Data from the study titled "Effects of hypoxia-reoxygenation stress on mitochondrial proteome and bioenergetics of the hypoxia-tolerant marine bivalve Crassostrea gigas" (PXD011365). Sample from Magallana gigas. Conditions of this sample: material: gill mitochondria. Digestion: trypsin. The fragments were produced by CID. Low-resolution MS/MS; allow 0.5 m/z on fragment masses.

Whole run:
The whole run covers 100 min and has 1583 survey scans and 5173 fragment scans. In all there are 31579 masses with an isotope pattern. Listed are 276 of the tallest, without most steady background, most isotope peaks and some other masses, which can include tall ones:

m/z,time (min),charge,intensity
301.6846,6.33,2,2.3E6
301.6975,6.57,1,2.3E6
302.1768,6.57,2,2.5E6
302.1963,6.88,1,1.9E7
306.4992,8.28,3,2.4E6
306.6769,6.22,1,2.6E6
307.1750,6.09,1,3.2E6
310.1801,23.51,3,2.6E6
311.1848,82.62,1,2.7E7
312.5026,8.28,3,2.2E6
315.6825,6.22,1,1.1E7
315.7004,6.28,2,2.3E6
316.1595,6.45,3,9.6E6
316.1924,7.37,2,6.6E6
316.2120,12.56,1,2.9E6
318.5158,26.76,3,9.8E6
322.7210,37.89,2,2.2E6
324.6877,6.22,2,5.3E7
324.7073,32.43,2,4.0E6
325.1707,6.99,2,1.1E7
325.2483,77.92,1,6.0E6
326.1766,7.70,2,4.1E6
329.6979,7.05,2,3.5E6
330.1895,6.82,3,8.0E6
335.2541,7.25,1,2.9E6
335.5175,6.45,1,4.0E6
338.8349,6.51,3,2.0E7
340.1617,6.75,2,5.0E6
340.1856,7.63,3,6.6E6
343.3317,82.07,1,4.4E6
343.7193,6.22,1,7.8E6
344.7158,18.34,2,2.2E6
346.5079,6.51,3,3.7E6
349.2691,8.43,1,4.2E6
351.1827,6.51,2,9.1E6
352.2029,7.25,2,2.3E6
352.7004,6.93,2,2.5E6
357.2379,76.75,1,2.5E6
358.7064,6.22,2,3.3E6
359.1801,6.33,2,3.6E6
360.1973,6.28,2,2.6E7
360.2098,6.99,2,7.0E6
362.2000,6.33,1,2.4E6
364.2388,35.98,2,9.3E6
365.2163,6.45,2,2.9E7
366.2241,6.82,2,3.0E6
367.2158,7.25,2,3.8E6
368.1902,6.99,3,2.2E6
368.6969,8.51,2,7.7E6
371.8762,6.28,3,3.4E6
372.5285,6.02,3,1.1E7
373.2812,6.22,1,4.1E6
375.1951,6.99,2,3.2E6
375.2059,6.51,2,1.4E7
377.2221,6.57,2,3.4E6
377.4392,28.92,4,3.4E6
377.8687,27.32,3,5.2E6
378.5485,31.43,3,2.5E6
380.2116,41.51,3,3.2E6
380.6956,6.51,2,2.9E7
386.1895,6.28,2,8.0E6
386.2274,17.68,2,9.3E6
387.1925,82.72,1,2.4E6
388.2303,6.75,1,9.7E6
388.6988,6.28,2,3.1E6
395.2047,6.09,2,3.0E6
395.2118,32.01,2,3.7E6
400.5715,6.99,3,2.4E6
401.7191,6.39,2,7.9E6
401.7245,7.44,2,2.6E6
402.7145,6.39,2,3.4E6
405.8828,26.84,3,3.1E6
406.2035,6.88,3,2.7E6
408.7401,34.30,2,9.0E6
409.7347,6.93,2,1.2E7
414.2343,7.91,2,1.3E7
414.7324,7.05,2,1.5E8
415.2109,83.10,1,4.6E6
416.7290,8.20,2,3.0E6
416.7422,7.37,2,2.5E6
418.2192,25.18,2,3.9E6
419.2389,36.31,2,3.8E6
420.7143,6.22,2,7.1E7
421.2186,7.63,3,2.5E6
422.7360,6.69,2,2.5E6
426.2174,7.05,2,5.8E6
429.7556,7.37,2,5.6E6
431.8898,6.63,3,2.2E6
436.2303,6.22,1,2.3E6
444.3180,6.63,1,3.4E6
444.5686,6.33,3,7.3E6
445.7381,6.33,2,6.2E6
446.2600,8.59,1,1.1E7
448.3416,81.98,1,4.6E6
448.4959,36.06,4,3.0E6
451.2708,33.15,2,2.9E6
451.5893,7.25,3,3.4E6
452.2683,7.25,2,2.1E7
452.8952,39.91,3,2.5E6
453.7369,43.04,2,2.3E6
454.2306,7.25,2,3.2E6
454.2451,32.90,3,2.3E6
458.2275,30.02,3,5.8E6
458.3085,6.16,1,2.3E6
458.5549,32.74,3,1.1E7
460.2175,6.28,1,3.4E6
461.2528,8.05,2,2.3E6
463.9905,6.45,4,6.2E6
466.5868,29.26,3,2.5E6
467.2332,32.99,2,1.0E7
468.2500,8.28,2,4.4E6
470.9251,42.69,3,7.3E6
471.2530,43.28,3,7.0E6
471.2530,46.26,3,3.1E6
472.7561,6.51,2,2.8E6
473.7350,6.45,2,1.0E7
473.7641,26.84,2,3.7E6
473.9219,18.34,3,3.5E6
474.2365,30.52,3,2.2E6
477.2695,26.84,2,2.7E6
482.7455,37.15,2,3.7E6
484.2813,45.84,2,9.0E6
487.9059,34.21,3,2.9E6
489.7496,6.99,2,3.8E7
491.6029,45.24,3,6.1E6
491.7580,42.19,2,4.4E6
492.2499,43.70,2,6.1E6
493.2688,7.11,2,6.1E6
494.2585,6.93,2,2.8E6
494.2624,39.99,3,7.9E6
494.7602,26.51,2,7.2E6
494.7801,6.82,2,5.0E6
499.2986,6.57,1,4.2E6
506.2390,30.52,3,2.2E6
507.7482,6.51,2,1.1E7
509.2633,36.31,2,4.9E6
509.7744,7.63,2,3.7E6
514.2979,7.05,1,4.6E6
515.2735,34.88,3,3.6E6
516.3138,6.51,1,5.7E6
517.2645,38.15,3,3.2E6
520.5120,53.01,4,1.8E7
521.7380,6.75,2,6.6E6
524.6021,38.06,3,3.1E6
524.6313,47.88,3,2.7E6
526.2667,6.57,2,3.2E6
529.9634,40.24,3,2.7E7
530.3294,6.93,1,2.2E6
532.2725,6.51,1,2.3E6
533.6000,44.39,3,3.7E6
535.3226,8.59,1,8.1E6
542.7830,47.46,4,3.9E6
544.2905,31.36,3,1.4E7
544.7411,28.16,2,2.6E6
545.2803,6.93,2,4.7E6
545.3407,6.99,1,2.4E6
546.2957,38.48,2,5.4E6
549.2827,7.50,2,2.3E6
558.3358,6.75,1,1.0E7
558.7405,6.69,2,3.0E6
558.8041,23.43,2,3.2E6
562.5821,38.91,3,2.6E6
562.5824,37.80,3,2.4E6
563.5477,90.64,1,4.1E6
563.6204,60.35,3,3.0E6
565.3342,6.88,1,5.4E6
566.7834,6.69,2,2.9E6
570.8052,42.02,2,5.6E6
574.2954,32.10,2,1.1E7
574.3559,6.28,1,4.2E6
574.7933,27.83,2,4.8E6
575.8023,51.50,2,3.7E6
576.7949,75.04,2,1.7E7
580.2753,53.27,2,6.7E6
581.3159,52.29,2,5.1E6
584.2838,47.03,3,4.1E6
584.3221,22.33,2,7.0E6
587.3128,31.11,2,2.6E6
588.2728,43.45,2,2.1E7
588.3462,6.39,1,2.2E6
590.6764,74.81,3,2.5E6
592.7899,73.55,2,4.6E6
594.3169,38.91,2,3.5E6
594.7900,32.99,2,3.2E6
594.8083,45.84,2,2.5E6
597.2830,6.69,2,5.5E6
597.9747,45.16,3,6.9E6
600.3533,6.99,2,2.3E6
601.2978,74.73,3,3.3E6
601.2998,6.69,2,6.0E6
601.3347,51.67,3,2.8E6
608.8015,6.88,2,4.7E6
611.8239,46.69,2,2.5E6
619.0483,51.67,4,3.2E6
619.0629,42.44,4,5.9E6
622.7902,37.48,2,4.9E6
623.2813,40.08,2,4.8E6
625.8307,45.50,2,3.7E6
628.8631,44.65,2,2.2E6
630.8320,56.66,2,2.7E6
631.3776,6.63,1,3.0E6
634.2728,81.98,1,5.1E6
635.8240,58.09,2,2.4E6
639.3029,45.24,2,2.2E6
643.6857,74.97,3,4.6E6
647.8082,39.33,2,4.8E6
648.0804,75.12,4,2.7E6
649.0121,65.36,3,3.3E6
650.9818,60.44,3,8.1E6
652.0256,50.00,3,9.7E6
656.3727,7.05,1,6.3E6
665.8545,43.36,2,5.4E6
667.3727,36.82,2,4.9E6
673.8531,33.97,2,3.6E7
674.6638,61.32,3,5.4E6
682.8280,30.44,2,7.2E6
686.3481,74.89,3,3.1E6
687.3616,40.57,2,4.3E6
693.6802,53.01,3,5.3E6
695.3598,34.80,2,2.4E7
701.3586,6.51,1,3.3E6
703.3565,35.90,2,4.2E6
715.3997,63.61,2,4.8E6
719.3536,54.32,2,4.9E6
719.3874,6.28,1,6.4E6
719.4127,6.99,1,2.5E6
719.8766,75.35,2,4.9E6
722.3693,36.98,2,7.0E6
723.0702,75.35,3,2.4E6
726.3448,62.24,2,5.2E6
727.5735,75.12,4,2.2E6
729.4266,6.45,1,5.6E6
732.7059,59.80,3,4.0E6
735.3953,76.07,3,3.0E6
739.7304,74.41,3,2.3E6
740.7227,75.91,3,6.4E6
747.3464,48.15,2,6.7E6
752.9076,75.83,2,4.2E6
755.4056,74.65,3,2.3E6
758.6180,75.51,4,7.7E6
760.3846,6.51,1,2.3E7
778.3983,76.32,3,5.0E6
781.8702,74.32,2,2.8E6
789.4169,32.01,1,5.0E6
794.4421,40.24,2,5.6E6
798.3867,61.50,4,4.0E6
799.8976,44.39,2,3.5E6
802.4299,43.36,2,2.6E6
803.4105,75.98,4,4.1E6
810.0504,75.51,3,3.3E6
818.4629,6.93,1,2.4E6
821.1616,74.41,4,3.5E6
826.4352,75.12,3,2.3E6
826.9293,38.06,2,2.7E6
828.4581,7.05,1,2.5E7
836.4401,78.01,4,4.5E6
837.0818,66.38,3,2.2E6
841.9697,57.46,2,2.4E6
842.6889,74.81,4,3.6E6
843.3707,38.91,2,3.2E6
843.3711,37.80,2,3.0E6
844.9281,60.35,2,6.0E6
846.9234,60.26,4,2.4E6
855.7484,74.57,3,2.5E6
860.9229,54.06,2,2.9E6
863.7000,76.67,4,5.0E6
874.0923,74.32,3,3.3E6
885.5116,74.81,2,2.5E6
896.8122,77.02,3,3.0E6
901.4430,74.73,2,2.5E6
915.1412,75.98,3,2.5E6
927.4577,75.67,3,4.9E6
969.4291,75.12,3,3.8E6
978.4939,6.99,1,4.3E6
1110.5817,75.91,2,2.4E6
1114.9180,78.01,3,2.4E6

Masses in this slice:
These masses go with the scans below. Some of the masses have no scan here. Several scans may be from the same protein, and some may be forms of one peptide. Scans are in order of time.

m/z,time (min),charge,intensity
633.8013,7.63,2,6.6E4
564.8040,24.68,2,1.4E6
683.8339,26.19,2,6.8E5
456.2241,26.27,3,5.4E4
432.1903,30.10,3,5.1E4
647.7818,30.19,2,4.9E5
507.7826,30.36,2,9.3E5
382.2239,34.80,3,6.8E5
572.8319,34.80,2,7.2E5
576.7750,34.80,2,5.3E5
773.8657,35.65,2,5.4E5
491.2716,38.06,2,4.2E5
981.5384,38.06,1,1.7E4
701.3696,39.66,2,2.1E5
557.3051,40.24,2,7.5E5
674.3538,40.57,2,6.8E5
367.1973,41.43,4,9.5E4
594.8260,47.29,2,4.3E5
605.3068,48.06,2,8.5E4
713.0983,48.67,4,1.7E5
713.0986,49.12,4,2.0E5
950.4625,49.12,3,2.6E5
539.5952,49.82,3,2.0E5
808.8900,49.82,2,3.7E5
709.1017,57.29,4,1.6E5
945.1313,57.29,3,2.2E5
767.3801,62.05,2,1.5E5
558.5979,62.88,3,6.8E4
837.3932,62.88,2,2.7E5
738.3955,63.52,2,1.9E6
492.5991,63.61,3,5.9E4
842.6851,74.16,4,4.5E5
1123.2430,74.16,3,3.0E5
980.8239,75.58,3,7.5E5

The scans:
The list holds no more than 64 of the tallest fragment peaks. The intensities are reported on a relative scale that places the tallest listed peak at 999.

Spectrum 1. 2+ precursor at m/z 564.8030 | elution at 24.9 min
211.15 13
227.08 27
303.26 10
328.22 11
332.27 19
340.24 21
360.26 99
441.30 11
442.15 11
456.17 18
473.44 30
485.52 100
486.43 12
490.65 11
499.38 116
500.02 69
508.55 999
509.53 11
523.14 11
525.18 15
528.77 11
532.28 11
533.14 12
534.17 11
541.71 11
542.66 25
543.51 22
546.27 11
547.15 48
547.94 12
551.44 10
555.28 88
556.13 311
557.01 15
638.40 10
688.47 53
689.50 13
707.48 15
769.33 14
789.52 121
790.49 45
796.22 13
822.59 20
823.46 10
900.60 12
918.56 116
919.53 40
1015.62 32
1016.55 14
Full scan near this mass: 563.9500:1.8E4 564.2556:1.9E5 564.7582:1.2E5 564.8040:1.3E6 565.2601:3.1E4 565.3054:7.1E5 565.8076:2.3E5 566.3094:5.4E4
Peak identities:
340.24 b3
360.26 y3
473.44 y4
499.38 y9-H2O^2+
508.55 y9^2+
556.13 p-H2O^2+
688.47 y6
689.50 y6 13C
789.52 y7
790.49 y7 13C
918.56 y8
919.53 y8 13C
1015.62 y9
1016.55 y9 13C
ID: IPETQSLGQR
Match confidence: 0.99

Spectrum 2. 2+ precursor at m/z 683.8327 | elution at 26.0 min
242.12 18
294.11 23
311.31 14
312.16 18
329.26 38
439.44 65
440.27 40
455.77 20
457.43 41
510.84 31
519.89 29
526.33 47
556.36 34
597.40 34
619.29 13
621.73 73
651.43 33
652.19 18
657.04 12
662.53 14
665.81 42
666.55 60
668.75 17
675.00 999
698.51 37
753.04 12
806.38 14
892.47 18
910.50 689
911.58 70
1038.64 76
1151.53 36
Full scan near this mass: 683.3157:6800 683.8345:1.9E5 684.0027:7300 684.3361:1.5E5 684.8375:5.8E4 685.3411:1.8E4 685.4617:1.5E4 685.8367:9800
Peak identities:
311.31 b3-H2O
329.26 b3
455.77 y8^2+
457.43 b4
510.84 y9-H2O^2+
519.89 y9^2+
597.40 y5
651.43 b6-H2O
675.00 p-H2O^2+
698.51 y6
892.47 y8-H2O
910.50 y8
1038.64 y9
1151.53 y10
ID: QSIQPDTASTYR
Match confidence: 0.99

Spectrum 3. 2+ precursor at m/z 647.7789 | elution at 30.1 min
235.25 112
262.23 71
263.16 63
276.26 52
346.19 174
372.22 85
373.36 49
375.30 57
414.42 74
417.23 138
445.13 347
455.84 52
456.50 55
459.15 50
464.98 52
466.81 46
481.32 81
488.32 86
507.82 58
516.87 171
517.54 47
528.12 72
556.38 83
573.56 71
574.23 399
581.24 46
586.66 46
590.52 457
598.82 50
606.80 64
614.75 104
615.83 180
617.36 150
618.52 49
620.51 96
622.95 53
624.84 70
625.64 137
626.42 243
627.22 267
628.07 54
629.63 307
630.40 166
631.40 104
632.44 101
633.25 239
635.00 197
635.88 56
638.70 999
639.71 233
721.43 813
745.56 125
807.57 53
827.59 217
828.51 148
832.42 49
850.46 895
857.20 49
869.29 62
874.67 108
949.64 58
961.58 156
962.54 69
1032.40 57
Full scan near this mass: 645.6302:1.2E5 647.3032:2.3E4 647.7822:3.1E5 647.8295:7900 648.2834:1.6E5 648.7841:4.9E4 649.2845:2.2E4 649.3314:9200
Peak identities:
276.26 y2
346.19 b3
372.22 y3-H2O
417.23 a4
445.13 b4
574.23 b5
590.52 y10^2+
627.22 b6-H2O
628.07 b6-H2O 13C
638.70 p-H2O^2+
721.43 y6
832.42 y7-H2O
850.46 y7
949.64 y8
ID: DDDVEAPYNTR
Match confidence: 0.99

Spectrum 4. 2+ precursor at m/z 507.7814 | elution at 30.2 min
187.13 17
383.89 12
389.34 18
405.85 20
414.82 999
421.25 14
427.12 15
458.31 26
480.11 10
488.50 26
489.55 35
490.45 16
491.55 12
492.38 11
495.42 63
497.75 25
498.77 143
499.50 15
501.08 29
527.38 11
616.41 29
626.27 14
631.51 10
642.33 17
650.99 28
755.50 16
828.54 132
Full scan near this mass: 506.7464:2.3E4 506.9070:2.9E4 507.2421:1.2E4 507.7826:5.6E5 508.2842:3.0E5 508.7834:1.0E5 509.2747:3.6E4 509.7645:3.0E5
Peak identities:
389.34 y3
414.82 y8^2+
458.31 y9^2+
488.50 y4
498.77 p-H2O^2+
616.41 y6
828.54 y8
ID: VSPN[Deamidated]GAVTLR
Match confidence: 0.95

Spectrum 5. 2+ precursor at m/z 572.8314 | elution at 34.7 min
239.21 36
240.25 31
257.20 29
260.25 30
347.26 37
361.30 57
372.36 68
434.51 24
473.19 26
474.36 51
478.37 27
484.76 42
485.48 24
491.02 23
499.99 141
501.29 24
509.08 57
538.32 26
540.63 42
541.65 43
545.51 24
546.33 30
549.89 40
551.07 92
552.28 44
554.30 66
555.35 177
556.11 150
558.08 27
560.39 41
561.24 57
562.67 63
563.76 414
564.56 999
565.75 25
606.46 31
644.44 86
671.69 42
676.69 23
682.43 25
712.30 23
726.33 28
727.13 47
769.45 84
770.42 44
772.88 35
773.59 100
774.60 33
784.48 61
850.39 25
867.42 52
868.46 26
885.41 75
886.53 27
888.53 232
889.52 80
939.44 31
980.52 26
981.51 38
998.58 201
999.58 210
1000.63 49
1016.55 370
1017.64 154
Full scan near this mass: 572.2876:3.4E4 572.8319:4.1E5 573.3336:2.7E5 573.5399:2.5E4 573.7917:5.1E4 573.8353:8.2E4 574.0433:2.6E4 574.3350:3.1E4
Peak identities:
239.21 b2-H2O
257.20 b2
260.25 y2
361.30 y3
372.36 b3
473.19 a4
474.36 y4
499.99 b9^2+ or y9-H2O^2+
501.29 b4
563.76 p-H2O^2+
644.44 y6
773.59 y7
774.60 y7 13C
784.48 b7
867.42 b8-H2O
885.41 b8
886.53 b8 13C
888.53 y8
889.52 y8 13C
980.52 b9-H2O
981.51 b9-NH3
998.58 b9
999.58 y9-NH3
1000.63 y9-NH3 13C
1016.55 y9
1017.64 y9 13C
ID: KQDEGLLTIK
Match confidence: 0.99

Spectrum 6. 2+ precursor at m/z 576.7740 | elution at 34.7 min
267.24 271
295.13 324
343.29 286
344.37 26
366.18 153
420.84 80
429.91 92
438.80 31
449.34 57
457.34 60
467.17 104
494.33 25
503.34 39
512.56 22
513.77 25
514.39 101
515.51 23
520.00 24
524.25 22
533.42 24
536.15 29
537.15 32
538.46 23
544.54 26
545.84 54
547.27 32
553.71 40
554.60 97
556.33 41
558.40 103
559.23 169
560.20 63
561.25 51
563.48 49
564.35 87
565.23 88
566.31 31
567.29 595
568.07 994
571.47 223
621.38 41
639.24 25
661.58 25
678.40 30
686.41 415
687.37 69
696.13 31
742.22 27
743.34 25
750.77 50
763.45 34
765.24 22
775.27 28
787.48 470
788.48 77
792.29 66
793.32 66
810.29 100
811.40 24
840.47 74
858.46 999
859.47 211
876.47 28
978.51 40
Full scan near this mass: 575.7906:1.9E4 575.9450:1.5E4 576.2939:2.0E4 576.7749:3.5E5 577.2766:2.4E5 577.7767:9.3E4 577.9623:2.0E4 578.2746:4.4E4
Peak identities:
267.24 a2
295.13 b2
343.29 y3
366.18 b3
420.84 y9-H2O^2+
429.91 y9^2+
449.34 b4-H2O
457.34 y4
467.17 b4
514.39 y5
515.51 y5 13C
564.35 b5-H2O
568.07 p-H2O^2+
571.47 y6
621.38 b6-H2O
639.24 b6
678.40 b7-H2O
686.41 y7
687.37 y7 13C
787.48 y8
788.48 y8 13C
793.32 b8-NH3
810.29 b8
811.40 b8 13C
840.47 y9-H2O
858.46 y9
859.47 y9 13C
978.51 b10
ID: FFATDGGNPAR
Match confidence: 0.99

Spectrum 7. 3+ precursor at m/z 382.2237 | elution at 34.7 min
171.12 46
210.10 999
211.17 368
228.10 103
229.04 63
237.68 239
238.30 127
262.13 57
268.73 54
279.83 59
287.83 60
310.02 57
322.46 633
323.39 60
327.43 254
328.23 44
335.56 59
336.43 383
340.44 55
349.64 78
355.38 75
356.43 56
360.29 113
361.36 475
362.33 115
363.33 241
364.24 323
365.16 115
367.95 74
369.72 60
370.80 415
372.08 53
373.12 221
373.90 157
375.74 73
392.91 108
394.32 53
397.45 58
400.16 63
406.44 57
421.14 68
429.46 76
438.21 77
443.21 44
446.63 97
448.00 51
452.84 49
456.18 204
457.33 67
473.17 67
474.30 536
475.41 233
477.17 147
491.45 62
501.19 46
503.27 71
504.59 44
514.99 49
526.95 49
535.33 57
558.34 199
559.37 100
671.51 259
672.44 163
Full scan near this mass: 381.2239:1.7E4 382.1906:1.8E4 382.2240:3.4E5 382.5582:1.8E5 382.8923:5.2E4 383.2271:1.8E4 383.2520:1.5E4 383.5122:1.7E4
The same neutral mass as scan 5, in a different charge state and at about the same time. The peaks in common include scan 5's b4, y3 and y4.
Peak identities:
327.43 b6-H2O^2+
336.43 b6^2+
361.36 y3
362.33 y3 13C
392.91 b7^2+
474.30 y4
475.41 y4 13C
501.19 b4
558.34 b5
671.51 b6
ID: KQDEGLLTIK
Match confidence: 0.95

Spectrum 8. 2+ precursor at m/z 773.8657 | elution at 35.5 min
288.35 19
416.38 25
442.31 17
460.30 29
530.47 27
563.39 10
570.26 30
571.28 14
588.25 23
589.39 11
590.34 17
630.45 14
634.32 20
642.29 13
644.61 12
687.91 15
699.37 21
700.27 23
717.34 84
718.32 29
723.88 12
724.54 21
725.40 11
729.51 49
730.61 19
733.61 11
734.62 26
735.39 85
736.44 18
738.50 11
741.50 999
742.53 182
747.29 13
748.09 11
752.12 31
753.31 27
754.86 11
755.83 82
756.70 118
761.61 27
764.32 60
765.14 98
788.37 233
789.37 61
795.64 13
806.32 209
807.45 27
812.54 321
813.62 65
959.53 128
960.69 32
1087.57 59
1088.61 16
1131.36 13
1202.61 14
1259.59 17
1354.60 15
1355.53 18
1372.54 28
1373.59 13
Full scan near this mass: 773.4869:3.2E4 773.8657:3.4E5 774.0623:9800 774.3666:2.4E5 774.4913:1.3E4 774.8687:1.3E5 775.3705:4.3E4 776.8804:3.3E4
Peak identities:
416.38 y3
460.30 b5
530.47 y4
570.26 b6-H2O
588.25 b6
589.39 b6 13C
717.34 b7-H2O
724.54 y6-NH3
725.40 y6-NH3 13C
729.51 y13-H2O^2+
735.39 b7
736.44 b7 13C
741.50 y6
742.53 y6 13C
765.14 p-H2O^2+
788.37 b8-H2O
806.32 b8
807.45 b8 13C
812.54 y7
813.62 y7 13C
959.53 y8
960.69 y8 13C
1087.57 y9
1088.61 y9 13C
1372.54 b13
1373.59 b13 13C
ID: ATDGDQFAPNNQLR
Match confidence: 0.99

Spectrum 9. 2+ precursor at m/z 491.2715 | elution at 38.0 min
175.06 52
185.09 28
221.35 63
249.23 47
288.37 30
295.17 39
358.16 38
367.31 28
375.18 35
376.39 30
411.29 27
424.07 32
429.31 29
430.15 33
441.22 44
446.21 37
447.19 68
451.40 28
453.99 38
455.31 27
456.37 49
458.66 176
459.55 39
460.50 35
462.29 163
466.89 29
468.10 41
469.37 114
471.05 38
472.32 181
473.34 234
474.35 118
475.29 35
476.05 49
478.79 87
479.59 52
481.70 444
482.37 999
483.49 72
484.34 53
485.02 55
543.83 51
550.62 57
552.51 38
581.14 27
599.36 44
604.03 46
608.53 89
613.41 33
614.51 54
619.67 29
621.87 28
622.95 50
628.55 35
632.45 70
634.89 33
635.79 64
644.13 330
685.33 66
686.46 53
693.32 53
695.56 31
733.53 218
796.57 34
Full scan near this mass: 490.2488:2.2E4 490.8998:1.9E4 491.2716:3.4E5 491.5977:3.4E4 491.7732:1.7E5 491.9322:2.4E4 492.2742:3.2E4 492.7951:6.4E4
Peak identities:
175.06 y1
249.23 b2
375.18 y3
456.37 y4-H2O
482.37 p-H2O^2+
632.45 y6
733.53 y7
ID: TFTGTVSLR
Match confidence: 0.98

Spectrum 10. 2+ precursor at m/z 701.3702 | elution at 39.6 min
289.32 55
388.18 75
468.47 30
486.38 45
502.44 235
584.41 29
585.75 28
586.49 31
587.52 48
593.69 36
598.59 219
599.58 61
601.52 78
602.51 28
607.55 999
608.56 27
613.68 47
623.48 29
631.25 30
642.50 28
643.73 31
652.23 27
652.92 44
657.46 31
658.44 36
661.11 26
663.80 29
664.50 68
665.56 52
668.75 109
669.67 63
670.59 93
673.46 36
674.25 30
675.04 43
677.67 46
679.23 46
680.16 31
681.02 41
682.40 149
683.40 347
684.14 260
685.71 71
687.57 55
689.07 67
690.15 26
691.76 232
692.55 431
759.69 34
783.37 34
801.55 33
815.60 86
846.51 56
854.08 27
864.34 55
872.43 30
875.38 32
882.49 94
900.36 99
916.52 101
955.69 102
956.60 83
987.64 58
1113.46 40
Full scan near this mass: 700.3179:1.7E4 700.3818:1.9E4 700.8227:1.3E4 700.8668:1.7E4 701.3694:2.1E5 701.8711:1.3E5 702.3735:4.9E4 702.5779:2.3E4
Peak identities:
289.32 y2
388.18 y3
486.38 b5
502.44 y4
584.41 y5-NH3
587.52 b6
598.59 y11-H2O^2+
601.52 y5
602.51 y5 13C
607.55 y11^2+
682.40 b7-H2O
692.55 p-H2O^2+
783.37 b8-H2O
801.55 b8
815.60 y7
882.49 b9-H2O
900.36 b9
916.52 y8
987.64 y9
ID: TSPEATLTVNVNR
Match confidence: 0.99

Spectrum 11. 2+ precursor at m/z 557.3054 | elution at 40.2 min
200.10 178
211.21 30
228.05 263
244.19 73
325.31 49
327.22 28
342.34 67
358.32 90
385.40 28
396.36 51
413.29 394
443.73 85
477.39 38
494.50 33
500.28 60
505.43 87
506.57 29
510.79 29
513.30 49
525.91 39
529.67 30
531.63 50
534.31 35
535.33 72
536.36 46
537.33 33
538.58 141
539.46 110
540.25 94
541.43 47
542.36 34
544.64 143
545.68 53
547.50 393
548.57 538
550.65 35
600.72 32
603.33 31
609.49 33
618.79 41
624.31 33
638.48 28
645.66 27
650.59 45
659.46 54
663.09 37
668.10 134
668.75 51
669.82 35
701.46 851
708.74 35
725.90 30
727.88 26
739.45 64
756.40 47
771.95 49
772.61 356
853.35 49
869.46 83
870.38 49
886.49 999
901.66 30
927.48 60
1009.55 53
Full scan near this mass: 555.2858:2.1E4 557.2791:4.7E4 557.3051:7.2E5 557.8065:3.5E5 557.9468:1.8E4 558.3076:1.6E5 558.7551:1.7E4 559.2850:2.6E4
Peak identities:
200.10 a2
211.21 b2-NH3
228.05 b2
244.19 y2
325.31 b3-NH3
342.34 b3
358.32 y3
385.40 a4
396.36 b4-NH3
413.29 b4
443.73 y8^2+
505.43 y4
506.57 y4 13C
548.57 p-H2O^2+
609.49 b6
701.46 y6
739.45 b7-NH3
756.40 b7
772.61 y7
869.46 y8-NH3
886.49 y8
ID: NLNAPVFNPK
Match confidence: 0.99

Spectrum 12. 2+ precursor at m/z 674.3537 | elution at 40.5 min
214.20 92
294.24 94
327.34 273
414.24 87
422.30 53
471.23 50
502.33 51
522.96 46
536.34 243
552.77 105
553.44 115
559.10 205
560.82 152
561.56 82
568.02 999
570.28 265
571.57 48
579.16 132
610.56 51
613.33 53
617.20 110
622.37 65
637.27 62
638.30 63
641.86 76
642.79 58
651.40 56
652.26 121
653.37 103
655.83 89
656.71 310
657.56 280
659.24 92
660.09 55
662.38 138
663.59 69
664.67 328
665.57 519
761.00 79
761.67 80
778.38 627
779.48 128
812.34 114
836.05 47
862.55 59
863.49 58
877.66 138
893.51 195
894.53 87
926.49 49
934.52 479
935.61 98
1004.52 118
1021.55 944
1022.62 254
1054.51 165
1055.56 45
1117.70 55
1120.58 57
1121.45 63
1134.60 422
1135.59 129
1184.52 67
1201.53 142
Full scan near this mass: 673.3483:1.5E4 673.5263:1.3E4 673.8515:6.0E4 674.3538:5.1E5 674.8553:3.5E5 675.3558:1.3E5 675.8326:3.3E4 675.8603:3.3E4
Peak identities:
214.20 b2
294.24 y2
327.34 b3
414.24 b4
422.30 y3
471.23 b5
502.33 y9-H2O^2+
536.34 y4
553.44 b6-NH3
568.02 y10^2+
570.28 b6
665.57 p-H2O^2+
778.38 y6
779.48 y6 13C
812.34 b8
877.66 y7
926.49 b9
934.52 y8
935.61 y8 13C
1004.52 y9-NH3
1021.55 y9
1022.62 y9 13C
1054.51 b10
1055.56 b10 13C
1117.70 y10-NH3
1134.60 y10
1135.59 y10 13C
1184.52 b11-NH3
1201.53 b11
ID: NVLSGVNQNQFK
Match confidence: 0.99

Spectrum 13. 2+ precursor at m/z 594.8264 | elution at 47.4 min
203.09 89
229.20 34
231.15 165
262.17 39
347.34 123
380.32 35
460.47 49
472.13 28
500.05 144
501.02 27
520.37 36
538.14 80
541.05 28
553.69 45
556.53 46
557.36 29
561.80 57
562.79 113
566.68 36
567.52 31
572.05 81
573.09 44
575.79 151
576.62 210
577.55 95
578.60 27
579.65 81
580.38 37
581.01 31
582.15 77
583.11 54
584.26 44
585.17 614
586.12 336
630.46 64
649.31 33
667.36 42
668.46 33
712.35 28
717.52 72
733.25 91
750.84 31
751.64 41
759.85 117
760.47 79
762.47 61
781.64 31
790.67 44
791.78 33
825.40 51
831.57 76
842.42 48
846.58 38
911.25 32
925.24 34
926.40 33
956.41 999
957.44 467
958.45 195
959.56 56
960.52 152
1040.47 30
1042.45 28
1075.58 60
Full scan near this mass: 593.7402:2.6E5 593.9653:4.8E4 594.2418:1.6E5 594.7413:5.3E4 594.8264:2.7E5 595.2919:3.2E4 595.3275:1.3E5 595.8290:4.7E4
Peak identities:
229.20 b2
347.34 y3
460.47 y4
630.46 y6
712.35 b7-NH3
717.52 y7
825.40 b8-NH3
831.57 y8
842.42 b8
960.52 y9
1075.58 y10
ID: IDENSGLISIK
Match confidence: 0.99

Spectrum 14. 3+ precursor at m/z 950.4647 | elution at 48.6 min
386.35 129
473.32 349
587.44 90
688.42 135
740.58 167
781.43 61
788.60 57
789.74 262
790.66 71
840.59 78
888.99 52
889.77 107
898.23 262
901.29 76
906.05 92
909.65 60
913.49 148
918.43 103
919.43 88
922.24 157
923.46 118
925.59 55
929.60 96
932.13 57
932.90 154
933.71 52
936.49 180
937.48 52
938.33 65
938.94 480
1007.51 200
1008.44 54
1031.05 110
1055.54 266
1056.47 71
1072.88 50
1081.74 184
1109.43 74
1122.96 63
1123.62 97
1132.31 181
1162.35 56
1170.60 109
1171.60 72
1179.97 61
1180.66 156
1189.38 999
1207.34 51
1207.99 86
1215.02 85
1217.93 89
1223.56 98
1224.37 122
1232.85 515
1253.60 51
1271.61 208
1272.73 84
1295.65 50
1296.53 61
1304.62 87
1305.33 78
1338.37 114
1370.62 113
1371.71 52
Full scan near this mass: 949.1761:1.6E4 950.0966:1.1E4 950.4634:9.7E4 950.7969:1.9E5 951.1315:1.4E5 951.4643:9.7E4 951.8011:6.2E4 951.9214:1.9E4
Peak identities:
386.35 y3
473.32 y4
587.44 y5
688.42 y6
740.58 b14^2+
888.99 y16-H2O^2+
898.23 y16^2+
918.43 y8-H2O
922.24 b17^2+
936.49 y8
937.48 y8 13C
938.94 y17-H2O^2+ or y17-NH3^2+
1007.51 y9
1008.44 y9 13C
1031.05 b19^2+
1055.54 b10
1056.47 b10 13C
1081.74 b20^2+
1132.31 b21^2+
1162.35 y21^2+
1170.60 y10
1171.60 y10 13C
1189.38 b22^2+
1232.85 b23^2+
1253.60 y11-H2O
1271.61 y11
1272.73 y11 13C
1295.65 y24-H2O^2+
1304.62 y24^2+
1338.37 b25^2+
1370.62 y12
1371.71 y12 13C
ID: IQAVDADDKVPNNVVTYAM[Oxidation]TTNSPNR
Match confidence: 0.99

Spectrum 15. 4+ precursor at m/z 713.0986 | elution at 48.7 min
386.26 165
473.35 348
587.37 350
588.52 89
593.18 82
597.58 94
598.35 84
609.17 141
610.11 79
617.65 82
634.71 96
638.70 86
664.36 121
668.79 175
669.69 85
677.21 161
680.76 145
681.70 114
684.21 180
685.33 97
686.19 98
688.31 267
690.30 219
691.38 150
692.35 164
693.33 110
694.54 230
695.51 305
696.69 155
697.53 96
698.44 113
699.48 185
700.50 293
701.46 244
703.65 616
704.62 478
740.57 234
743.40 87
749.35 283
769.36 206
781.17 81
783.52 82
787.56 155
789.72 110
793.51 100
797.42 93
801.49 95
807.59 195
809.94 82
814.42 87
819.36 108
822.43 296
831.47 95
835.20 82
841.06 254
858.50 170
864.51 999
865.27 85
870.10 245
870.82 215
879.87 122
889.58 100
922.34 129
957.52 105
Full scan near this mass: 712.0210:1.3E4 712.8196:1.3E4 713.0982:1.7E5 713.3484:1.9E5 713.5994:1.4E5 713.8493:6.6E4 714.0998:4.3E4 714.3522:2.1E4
The same neutral mass as scan 14, in a different charge state and at about the same time. Shared peaks include scan 14's b14^2+, y3, y4, y5 and y6.
Peak identities:
386.26 y3
473.35 y4
587.37 y5
588.52 y5 13C
688.31 y6
695.51 b7-H2O
696.69 b7-H2O 13C
740.57 b14^2+
957.52 b18^2+
ID: IQAVDADDKVPNNVVTYAM[Oxidation]TTNSPNR
Match confidence: 0.75
Could also be: IQAIDADDKVPNNVVSYAM[Oxidation]TTNSPNR - 0.10

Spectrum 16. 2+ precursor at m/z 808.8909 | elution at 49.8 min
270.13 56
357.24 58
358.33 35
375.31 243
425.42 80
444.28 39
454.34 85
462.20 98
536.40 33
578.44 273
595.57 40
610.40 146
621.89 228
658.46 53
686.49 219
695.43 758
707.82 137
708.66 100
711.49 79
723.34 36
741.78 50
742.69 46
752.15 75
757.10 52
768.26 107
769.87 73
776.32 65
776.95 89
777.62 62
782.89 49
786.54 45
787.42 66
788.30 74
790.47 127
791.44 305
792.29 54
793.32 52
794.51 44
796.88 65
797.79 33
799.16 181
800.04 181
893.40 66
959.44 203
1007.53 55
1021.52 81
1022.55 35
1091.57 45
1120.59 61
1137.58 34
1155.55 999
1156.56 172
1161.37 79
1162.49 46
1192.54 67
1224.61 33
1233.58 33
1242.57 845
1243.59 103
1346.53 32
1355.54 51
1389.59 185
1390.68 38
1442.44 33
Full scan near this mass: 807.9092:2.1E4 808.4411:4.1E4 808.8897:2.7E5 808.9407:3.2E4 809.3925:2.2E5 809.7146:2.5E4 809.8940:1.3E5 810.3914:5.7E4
Peak identities:
357.24 b3-H2O
375.31 b3
425.42 y3
444.28 b4-H2O
462.20 b4
536.40 y4-NH3
578.44 y10^2+
610.40 y5
621.89 y11^2+
658.46 b6
686.49 y12-H2O^2+
695.43 y12^2+
711.49 y6
787.42 b7-H2O
788.30 b7-NH3
959.44 y8
1007.53 b9
1137.58 y10-H2O
1155.55 y10
1156.56 y10 13C
1192.54 b11
1224.61 y11-H2O
1242.57 y11
1243.59 y11 13C
1355.54 b12
1389.59 y12
1390.68 y12 13C
ID: NLFSPVM[Oxidation]TTGQYSR
Match confidence: 0.99

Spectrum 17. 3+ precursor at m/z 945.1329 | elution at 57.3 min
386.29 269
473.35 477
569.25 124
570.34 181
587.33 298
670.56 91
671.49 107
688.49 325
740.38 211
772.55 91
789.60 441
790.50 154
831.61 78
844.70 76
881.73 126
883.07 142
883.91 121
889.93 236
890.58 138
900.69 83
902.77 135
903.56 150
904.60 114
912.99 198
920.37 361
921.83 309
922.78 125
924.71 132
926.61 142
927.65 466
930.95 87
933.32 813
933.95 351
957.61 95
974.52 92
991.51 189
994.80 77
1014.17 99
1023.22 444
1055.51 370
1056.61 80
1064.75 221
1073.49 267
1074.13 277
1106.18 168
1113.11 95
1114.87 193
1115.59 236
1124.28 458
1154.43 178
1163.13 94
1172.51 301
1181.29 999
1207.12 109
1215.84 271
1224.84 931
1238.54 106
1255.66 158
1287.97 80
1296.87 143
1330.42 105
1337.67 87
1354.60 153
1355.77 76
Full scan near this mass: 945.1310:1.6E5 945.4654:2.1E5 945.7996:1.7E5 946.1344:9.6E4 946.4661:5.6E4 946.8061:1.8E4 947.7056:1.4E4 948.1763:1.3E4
Against scan 14, this peptide measures about 16.00 Da lighter. Recurring here: scan 14's b10, b17^2+, y3, y4, y5 and y6. Moved by the same mass, divided by the ion's charge: that scan's b19^2+ to 1023.22, b20^2+ to 1073.49, b21^2+ to 1124.28, b22^2+ to 1181.29, b23^2+ to 1224.84.
Peak identities:
386.29 y3
473.35 y4
570.34 y5-NH3 or a6
587.33 y5
688.49 y6
740.38 b14^2+ or y20-H2O^3+
789.60 y7
790.50 y7 13C
831.61 b16-H2O^2+
889.93 y16^2+
903.56 y8-NH3
912.99 b17-H2O^2+
920.37 y8
921.83 b17^2+
957.61 b18^2+
974.52 y9-NH3
991.51 y9
994.80 y18-H2O^2+
1014.17 b19-H2O^2+
1023.22 b19^2+
1055.51 b10
1056.61 b10 13C
1064.75 b20-H2O^2+
1073.49 b20^2+
1124.28 b21^2+
1154.43 y21^2+ or y10
1181.29 b22^2+
1215.84 b23-H2O^2+
1224.84 b23^2+
1255.66 y11
1287.97 y24-H2O^2+
1296.87 y24^2+
1330.42 b25^2+
1337.67 y12-NH3
1354.60 y12
1355.77 y12 13C
ID: IQAVDADDKVPNNVVTYAMTTNSPNR
Match confidence: 0.99

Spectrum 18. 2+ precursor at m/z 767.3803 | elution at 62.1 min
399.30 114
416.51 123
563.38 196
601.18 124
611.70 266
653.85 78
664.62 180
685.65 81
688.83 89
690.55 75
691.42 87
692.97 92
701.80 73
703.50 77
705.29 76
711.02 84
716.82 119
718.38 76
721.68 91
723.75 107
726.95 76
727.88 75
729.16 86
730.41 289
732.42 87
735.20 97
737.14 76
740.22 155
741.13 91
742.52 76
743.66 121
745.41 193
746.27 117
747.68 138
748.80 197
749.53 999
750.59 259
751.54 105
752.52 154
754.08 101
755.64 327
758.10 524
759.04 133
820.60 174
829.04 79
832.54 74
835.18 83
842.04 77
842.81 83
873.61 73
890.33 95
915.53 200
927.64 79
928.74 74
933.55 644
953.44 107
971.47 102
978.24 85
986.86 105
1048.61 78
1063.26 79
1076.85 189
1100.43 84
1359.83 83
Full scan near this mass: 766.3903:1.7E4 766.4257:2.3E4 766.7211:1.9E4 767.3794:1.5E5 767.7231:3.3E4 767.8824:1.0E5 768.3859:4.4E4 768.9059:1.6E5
Peak identities:
399.30 b4
416.51 y3
563.38 y4
601.18 b6
664.62 y5
752.52 b8-NH3
758.10 p-H2O^2+
915.53 y8-H2O
933.55 y8
953.44 b10-H2O
971.47 b10
1048.61 y9
1100.43 b11-H2O
1359.83 b13
ID: [Gln->pyro-Glu]-QSISSDPATTFQLR
Match confidence: 0.99

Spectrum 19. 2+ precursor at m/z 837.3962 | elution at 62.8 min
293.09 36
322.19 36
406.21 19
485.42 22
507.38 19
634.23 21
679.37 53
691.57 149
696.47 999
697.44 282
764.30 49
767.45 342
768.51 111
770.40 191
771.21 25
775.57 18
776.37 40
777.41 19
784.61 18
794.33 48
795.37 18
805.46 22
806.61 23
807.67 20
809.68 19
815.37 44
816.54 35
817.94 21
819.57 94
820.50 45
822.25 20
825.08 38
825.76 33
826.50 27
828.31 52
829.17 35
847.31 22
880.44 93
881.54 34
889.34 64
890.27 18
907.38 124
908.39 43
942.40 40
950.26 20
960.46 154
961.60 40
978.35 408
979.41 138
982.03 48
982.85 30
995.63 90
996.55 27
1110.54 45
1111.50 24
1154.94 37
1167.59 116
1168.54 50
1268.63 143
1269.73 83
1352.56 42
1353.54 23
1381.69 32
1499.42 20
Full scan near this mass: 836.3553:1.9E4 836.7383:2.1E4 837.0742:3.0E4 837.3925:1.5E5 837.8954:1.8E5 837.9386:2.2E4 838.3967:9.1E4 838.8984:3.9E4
Peak identities:
293.09 b2
322.19 y2
406.21 b3
485.42 y3
507.38 b4
691.57 y12^2+
696.47 y5
697.44 y5 13C
767.45 y6
768.51 y6 13C
776.37 b7-H2O
777.41 b7-H2O 13C
794.33 b7
795.37 b7 13C
880.44 y7
881.54 y7 13C
889.34 b8-H2O
890.27 b8-H2O 13C
907.38 b8
908.39 b8 13C
960.46 b9-H2O
961.60 b9-H2O 13C
978.35 b9
979.41 b9 13C
995.63 y8
996.55 y8 13C
1110.54 y9
1111.50 y9 13C
1167.59 y10
1168.54 y10 13C
1268.63 y11
1269.73 y11 13C
1352.56 b12
1353.54 b12 13C
1381.69 y12
ID: YEITGDDLAPNYFR
Match confidence: 0.99

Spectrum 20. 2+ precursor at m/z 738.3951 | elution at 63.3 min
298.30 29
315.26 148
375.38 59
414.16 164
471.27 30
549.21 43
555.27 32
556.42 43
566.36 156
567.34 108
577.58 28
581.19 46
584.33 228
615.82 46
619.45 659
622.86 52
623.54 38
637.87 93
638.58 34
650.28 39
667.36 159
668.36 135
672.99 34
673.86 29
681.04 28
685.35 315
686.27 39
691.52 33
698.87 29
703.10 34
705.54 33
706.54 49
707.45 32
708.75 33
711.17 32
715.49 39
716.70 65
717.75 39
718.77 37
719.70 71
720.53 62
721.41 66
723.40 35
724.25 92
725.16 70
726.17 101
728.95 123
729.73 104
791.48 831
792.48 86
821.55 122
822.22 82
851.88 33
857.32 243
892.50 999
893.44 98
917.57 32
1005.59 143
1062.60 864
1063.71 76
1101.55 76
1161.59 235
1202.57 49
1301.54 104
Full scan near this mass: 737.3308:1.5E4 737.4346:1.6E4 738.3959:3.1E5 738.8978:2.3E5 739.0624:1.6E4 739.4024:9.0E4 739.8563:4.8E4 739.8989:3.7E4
Peak identities:
298.30 b3-NH3
315.26 b3
375.38 y3
414.16 b4
471.27 b5
556.42 a6
566.36 b6-H2O
584.33 b6
619.45 y5
637.87 y12^2+
667.36 b7-H2O
685.35 b7
686.27 b7 13C
724.25 b8-H2O
791.48 y7
792.48 y7 13C
857.32 b9
892.50 y8
893.44 y8 13C
1005.59 y9
1062.60 y10
1063.71 y10 13C
1101.55 b11
1161.59 y11
1202.57 b12
1301.54 b13
ID: NSLVGITGDPFTVR
Match confidence: 0.99

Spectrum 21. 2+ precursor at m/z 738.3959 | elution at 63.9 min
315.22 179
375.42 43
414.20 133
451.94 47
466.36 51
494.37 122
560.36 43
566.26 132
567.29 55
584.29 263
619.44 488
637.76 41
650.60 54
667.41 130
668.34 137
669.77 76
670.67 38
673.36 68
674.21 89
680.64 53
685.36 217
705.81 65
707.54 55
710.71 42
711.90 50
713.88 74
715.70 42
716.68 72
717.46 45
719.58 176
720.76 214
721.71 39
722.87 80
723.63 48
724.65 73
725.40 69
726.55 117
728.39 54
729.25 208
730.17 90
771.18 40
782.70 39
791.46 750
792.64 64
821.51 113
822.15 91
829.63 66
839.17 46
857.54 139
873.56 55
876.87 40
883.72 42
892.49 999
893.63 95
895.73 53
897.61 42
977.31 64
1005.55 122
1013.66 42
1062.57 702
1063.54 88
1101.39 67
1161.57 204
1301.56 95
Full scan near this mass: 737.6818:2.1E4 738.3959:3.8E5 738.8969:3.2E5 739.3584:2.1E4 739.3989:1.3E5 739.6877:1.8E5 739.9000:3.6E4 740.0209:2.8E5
The same precursor as scan 20. Shared peaks include that scan's b9, b13, y5, y7, y8, y9, y10 and y11.
Peak identities:
315.22 b3
414.20 b4
494.37 y9-H2O^2+
566.26 b6-H2O
584.29 b6
619.44 y5
667.41 b7-H2O
668.34 b7-NH3
685.36 b7
725.40 b8-NH3
729.25 p-H2O^2+
791.46 y7
792.64 y7 13C
857.54 b9
892.49 y8
893.63 y8 13C
1005.55 y9
1062.57 y10
1063.54 y10 13C
1161.57 y11
1301.56 b13
ID: NSLVGITGDPFTVR
Match confidence: 0.99

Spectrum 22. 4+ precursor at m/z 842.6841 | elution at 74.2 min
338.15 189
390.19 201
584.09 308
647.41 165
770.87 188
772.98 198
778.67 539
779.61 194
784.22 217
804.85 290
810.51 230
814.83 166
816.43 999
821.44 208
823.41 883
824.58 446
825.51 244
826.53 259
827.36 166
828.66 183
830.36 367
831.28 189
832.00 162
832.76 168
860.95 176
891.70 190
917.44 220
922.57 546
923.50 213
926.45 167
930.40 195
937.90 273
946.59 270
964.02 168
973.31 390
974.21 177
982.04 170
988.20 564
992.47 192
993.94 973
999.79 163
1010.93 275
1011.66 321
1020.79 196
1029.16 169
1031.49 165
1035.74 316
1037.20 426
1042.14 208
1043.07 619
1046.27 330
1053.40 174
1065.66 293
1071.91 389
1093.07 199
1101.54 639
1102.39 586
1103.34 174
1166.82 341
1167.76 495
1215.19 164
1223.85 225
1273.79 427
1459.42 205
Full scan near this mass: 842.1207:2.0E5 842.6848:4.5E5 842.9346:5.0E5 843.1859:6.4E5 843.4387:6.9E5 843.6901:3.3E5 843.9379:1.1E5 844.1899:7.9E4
Peak identities:
338.15 y2
390.19 b3
584.09 b10^2+ or b5
823.41 y6
824.58 y6 13C
826.53 b7
827.36 b7 13C
860.95 b15^2+
917.44 b16^2+
922.57 y7
923.50 y7 13C
993.94 y25^3+
1035.74 y8
1046.27 b18^2+
1053.40 y17^2+ or b9
1101.54 y18^2+
1166.82 b10
1223.85 b21^2+
1459.42 b25^2+
ID: NQFPPEILNLPAEKEIQENQLVNEEIYR
Match confidence: 0.99

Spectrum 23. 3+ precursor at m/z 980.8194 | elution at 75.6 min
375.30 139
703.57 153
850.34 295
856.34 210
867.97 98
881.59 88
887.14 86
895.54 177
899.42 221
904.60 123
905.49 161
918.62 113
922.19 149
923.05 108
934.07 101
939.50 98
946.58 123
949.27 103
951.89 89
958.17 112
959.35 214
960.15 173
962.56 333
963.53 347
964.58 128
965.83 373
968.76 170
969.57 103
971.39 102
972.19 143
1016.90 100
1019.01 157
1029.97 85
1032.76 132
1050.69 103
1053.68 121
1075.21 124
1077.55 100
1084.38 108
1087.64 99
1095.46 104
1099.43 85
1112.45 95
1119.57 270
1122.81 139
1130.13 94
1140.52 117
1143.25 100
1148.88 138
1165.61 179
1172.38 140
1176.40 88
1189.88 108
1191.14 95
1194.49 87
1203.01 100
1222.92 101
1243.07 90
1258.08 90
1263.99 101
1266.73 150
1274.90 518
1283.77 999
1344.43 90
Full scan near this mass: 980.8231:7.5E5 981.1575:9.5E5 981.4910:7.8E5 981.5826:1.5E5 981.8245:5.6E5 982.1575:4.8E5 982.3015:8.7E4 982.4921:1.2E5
Peak identities:
375.30 y3 or b3
703.57 y7
899.42 y17^2+
904.60 y9
939.50 b8-H2O
963.53 y18^2+
1019.01 b18^2+
1119.57 b20^2+
1130.13 y21^2+
1165.61 y11
1274.90 b24-H2O^2+ or y24-H2O^2+
1283.77 y24^2+ or b24^2+
ID: NLFPPIFQGEPYTASLNFNSPSGSTVR
Match confidence: 0.90

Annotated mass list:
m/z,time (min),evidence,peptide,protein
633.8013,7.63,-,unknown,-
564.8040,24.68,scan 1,IPETQSLGQR,Protocadherin Fat 4 (K1QB61)
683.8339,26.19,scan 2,QSIQPDTASTYR,Protocadherin Fat 4 (K1QB61)
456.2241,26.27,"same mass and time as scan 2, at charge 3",QSIQPDTASTYR,Protocadherin Fat 4 (K1QB61)
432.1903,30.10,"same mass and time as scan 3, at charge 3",DDDVEAPYNTR,Protocadherin Fat 4 (K1QB61)
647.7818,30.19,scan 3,DDDVEAPYNTR,Protocadherin Fat 4 (K1QB61)
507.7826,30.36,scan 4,VSPN[Deamidated]GAVTLR,Protocadherin Fat 4 (K1QB61)
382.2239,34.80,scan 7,KQDEGLLTIK,Protocadherin Fat 4 (K1QB61)
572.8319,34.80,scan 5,KQDEGLLTIK,Protocadherin Fat 4 (K1QB61)
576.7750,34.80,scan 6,FFATDGGNPAR,Protocadherin Fat 4 (K1QB61)
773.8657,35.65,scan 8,ATDGDQFAPNNQLR,Protocadherin Fat 4 (K1QB61)
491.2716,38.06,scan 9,TFTGTVSLR,Protocadherin Fat 4 (K1QB61)
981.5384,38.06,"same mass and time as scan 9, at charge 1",TFTGTVSLR,Protocadherin Fat 4 (K1QB61)
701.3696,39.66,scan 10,TSPEATLTVNVNR,Protocadherin Fat 4 (K1QB61)
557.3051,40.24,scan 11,NLNAPVFNPK,Protocadherin Fat 4 (K1QB61)
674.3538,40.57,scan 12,NVLSGVNQNQFK,Protocadherin Fat 4 (K1QB61)
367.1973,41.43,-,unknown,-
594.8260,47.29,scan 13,IDENSGLISIK,Protocadherin Fat 4 (K1QB61)
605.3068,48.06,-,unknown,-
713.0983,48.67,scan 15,IQAVDADDKVPNNVVTYAM[Oxidation]TTNSPNR (uncertain),"Protocadherin Fat 4 (K1QB61), if the peptide is right"
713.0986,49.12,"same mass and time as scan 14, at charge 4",IQAVDADDKVPNNVVTYAM[Oxidation]TTNSPNR,Protocadherin Fat 4 (K1QB61)
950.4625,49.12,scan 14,IQAVDADDKVPNNVVTYAM[Oxidation]TTNSPNR,Protocadherin Fat 4 (K1QB61)
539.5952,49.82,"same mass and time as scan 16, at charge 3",NLFSPVM[Oxidation]TTGQYSR,Protocadherin Fat 4 (K1QB61)
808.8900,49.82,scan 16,NLFSPVM[Oxidation]TTGQYSR,Protocadherin Fat 4 (K1QB61)
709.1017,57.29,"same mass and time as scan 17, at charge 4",IQAVDADDKVPNNVVTYAMTTNSPNR,Protocadherin Fat 4 (K1QB61)
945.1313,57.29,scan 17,IQAVDADDKVPNNVVTYAMTTNSPNR,Protocadherin Fat 4 (K1QB61)
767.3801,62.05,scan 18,[Gln->pyro-Glu]-QSISSDPATTFQLR,Protocadherin Fat 4 (K1QB61)
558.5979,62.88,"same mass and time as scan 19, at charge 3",YEITGDDLAPNYFR,Protocadherin Fat 4 (K1QB61)
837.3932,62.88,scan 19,YEITGDDLAPNYFR,Protocadherin Fat 4 (K1QB61)
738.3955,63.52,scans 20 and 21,NSLVGITGDPFTVR,Protocadherin Fat 4 (K1QB61)
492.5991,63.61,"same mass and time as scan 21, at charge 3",NSLVGITGDPFTVR,Protocadherin Fat 4 (K1QB61)
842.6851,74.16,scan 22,NQFPPEILNLPAEKEIQENQLVNEEIYR,Protocadherin Fat 4 (K1QB61)
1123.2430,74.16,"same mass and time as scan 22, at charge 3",NQFPPEILNLPAEKEIQENQLVNEEIYR,Protocadherin Fat 4 (K1QB61)
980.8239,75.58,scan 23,NLFPPIFQGEPYTASLNFNSPSGSTVR,Protocadherin Fat 4 (K1QB61)

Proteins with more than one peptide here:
- Scans 1, 2, 3, 4, 5, 6, 7, 8, 9, 10, 11, 12, 13, 14, 16, 17, 18, 19, 20, 21, 22 and 23: 19 peptides of Protocadherin Fat 4 (CGI_10011029, K1QB61, Magallana gigas). These scans cover residues 839-848, 956-982, 1094-1104, 1139-1147, 1214-1250, 1291-1300, 1453-1464, 1740-1765, 1780-1845, 1876-1899, 1910-1919, 1923-1936 and 1953-1966 of its 6554 residues. Scan 15 may belong here too.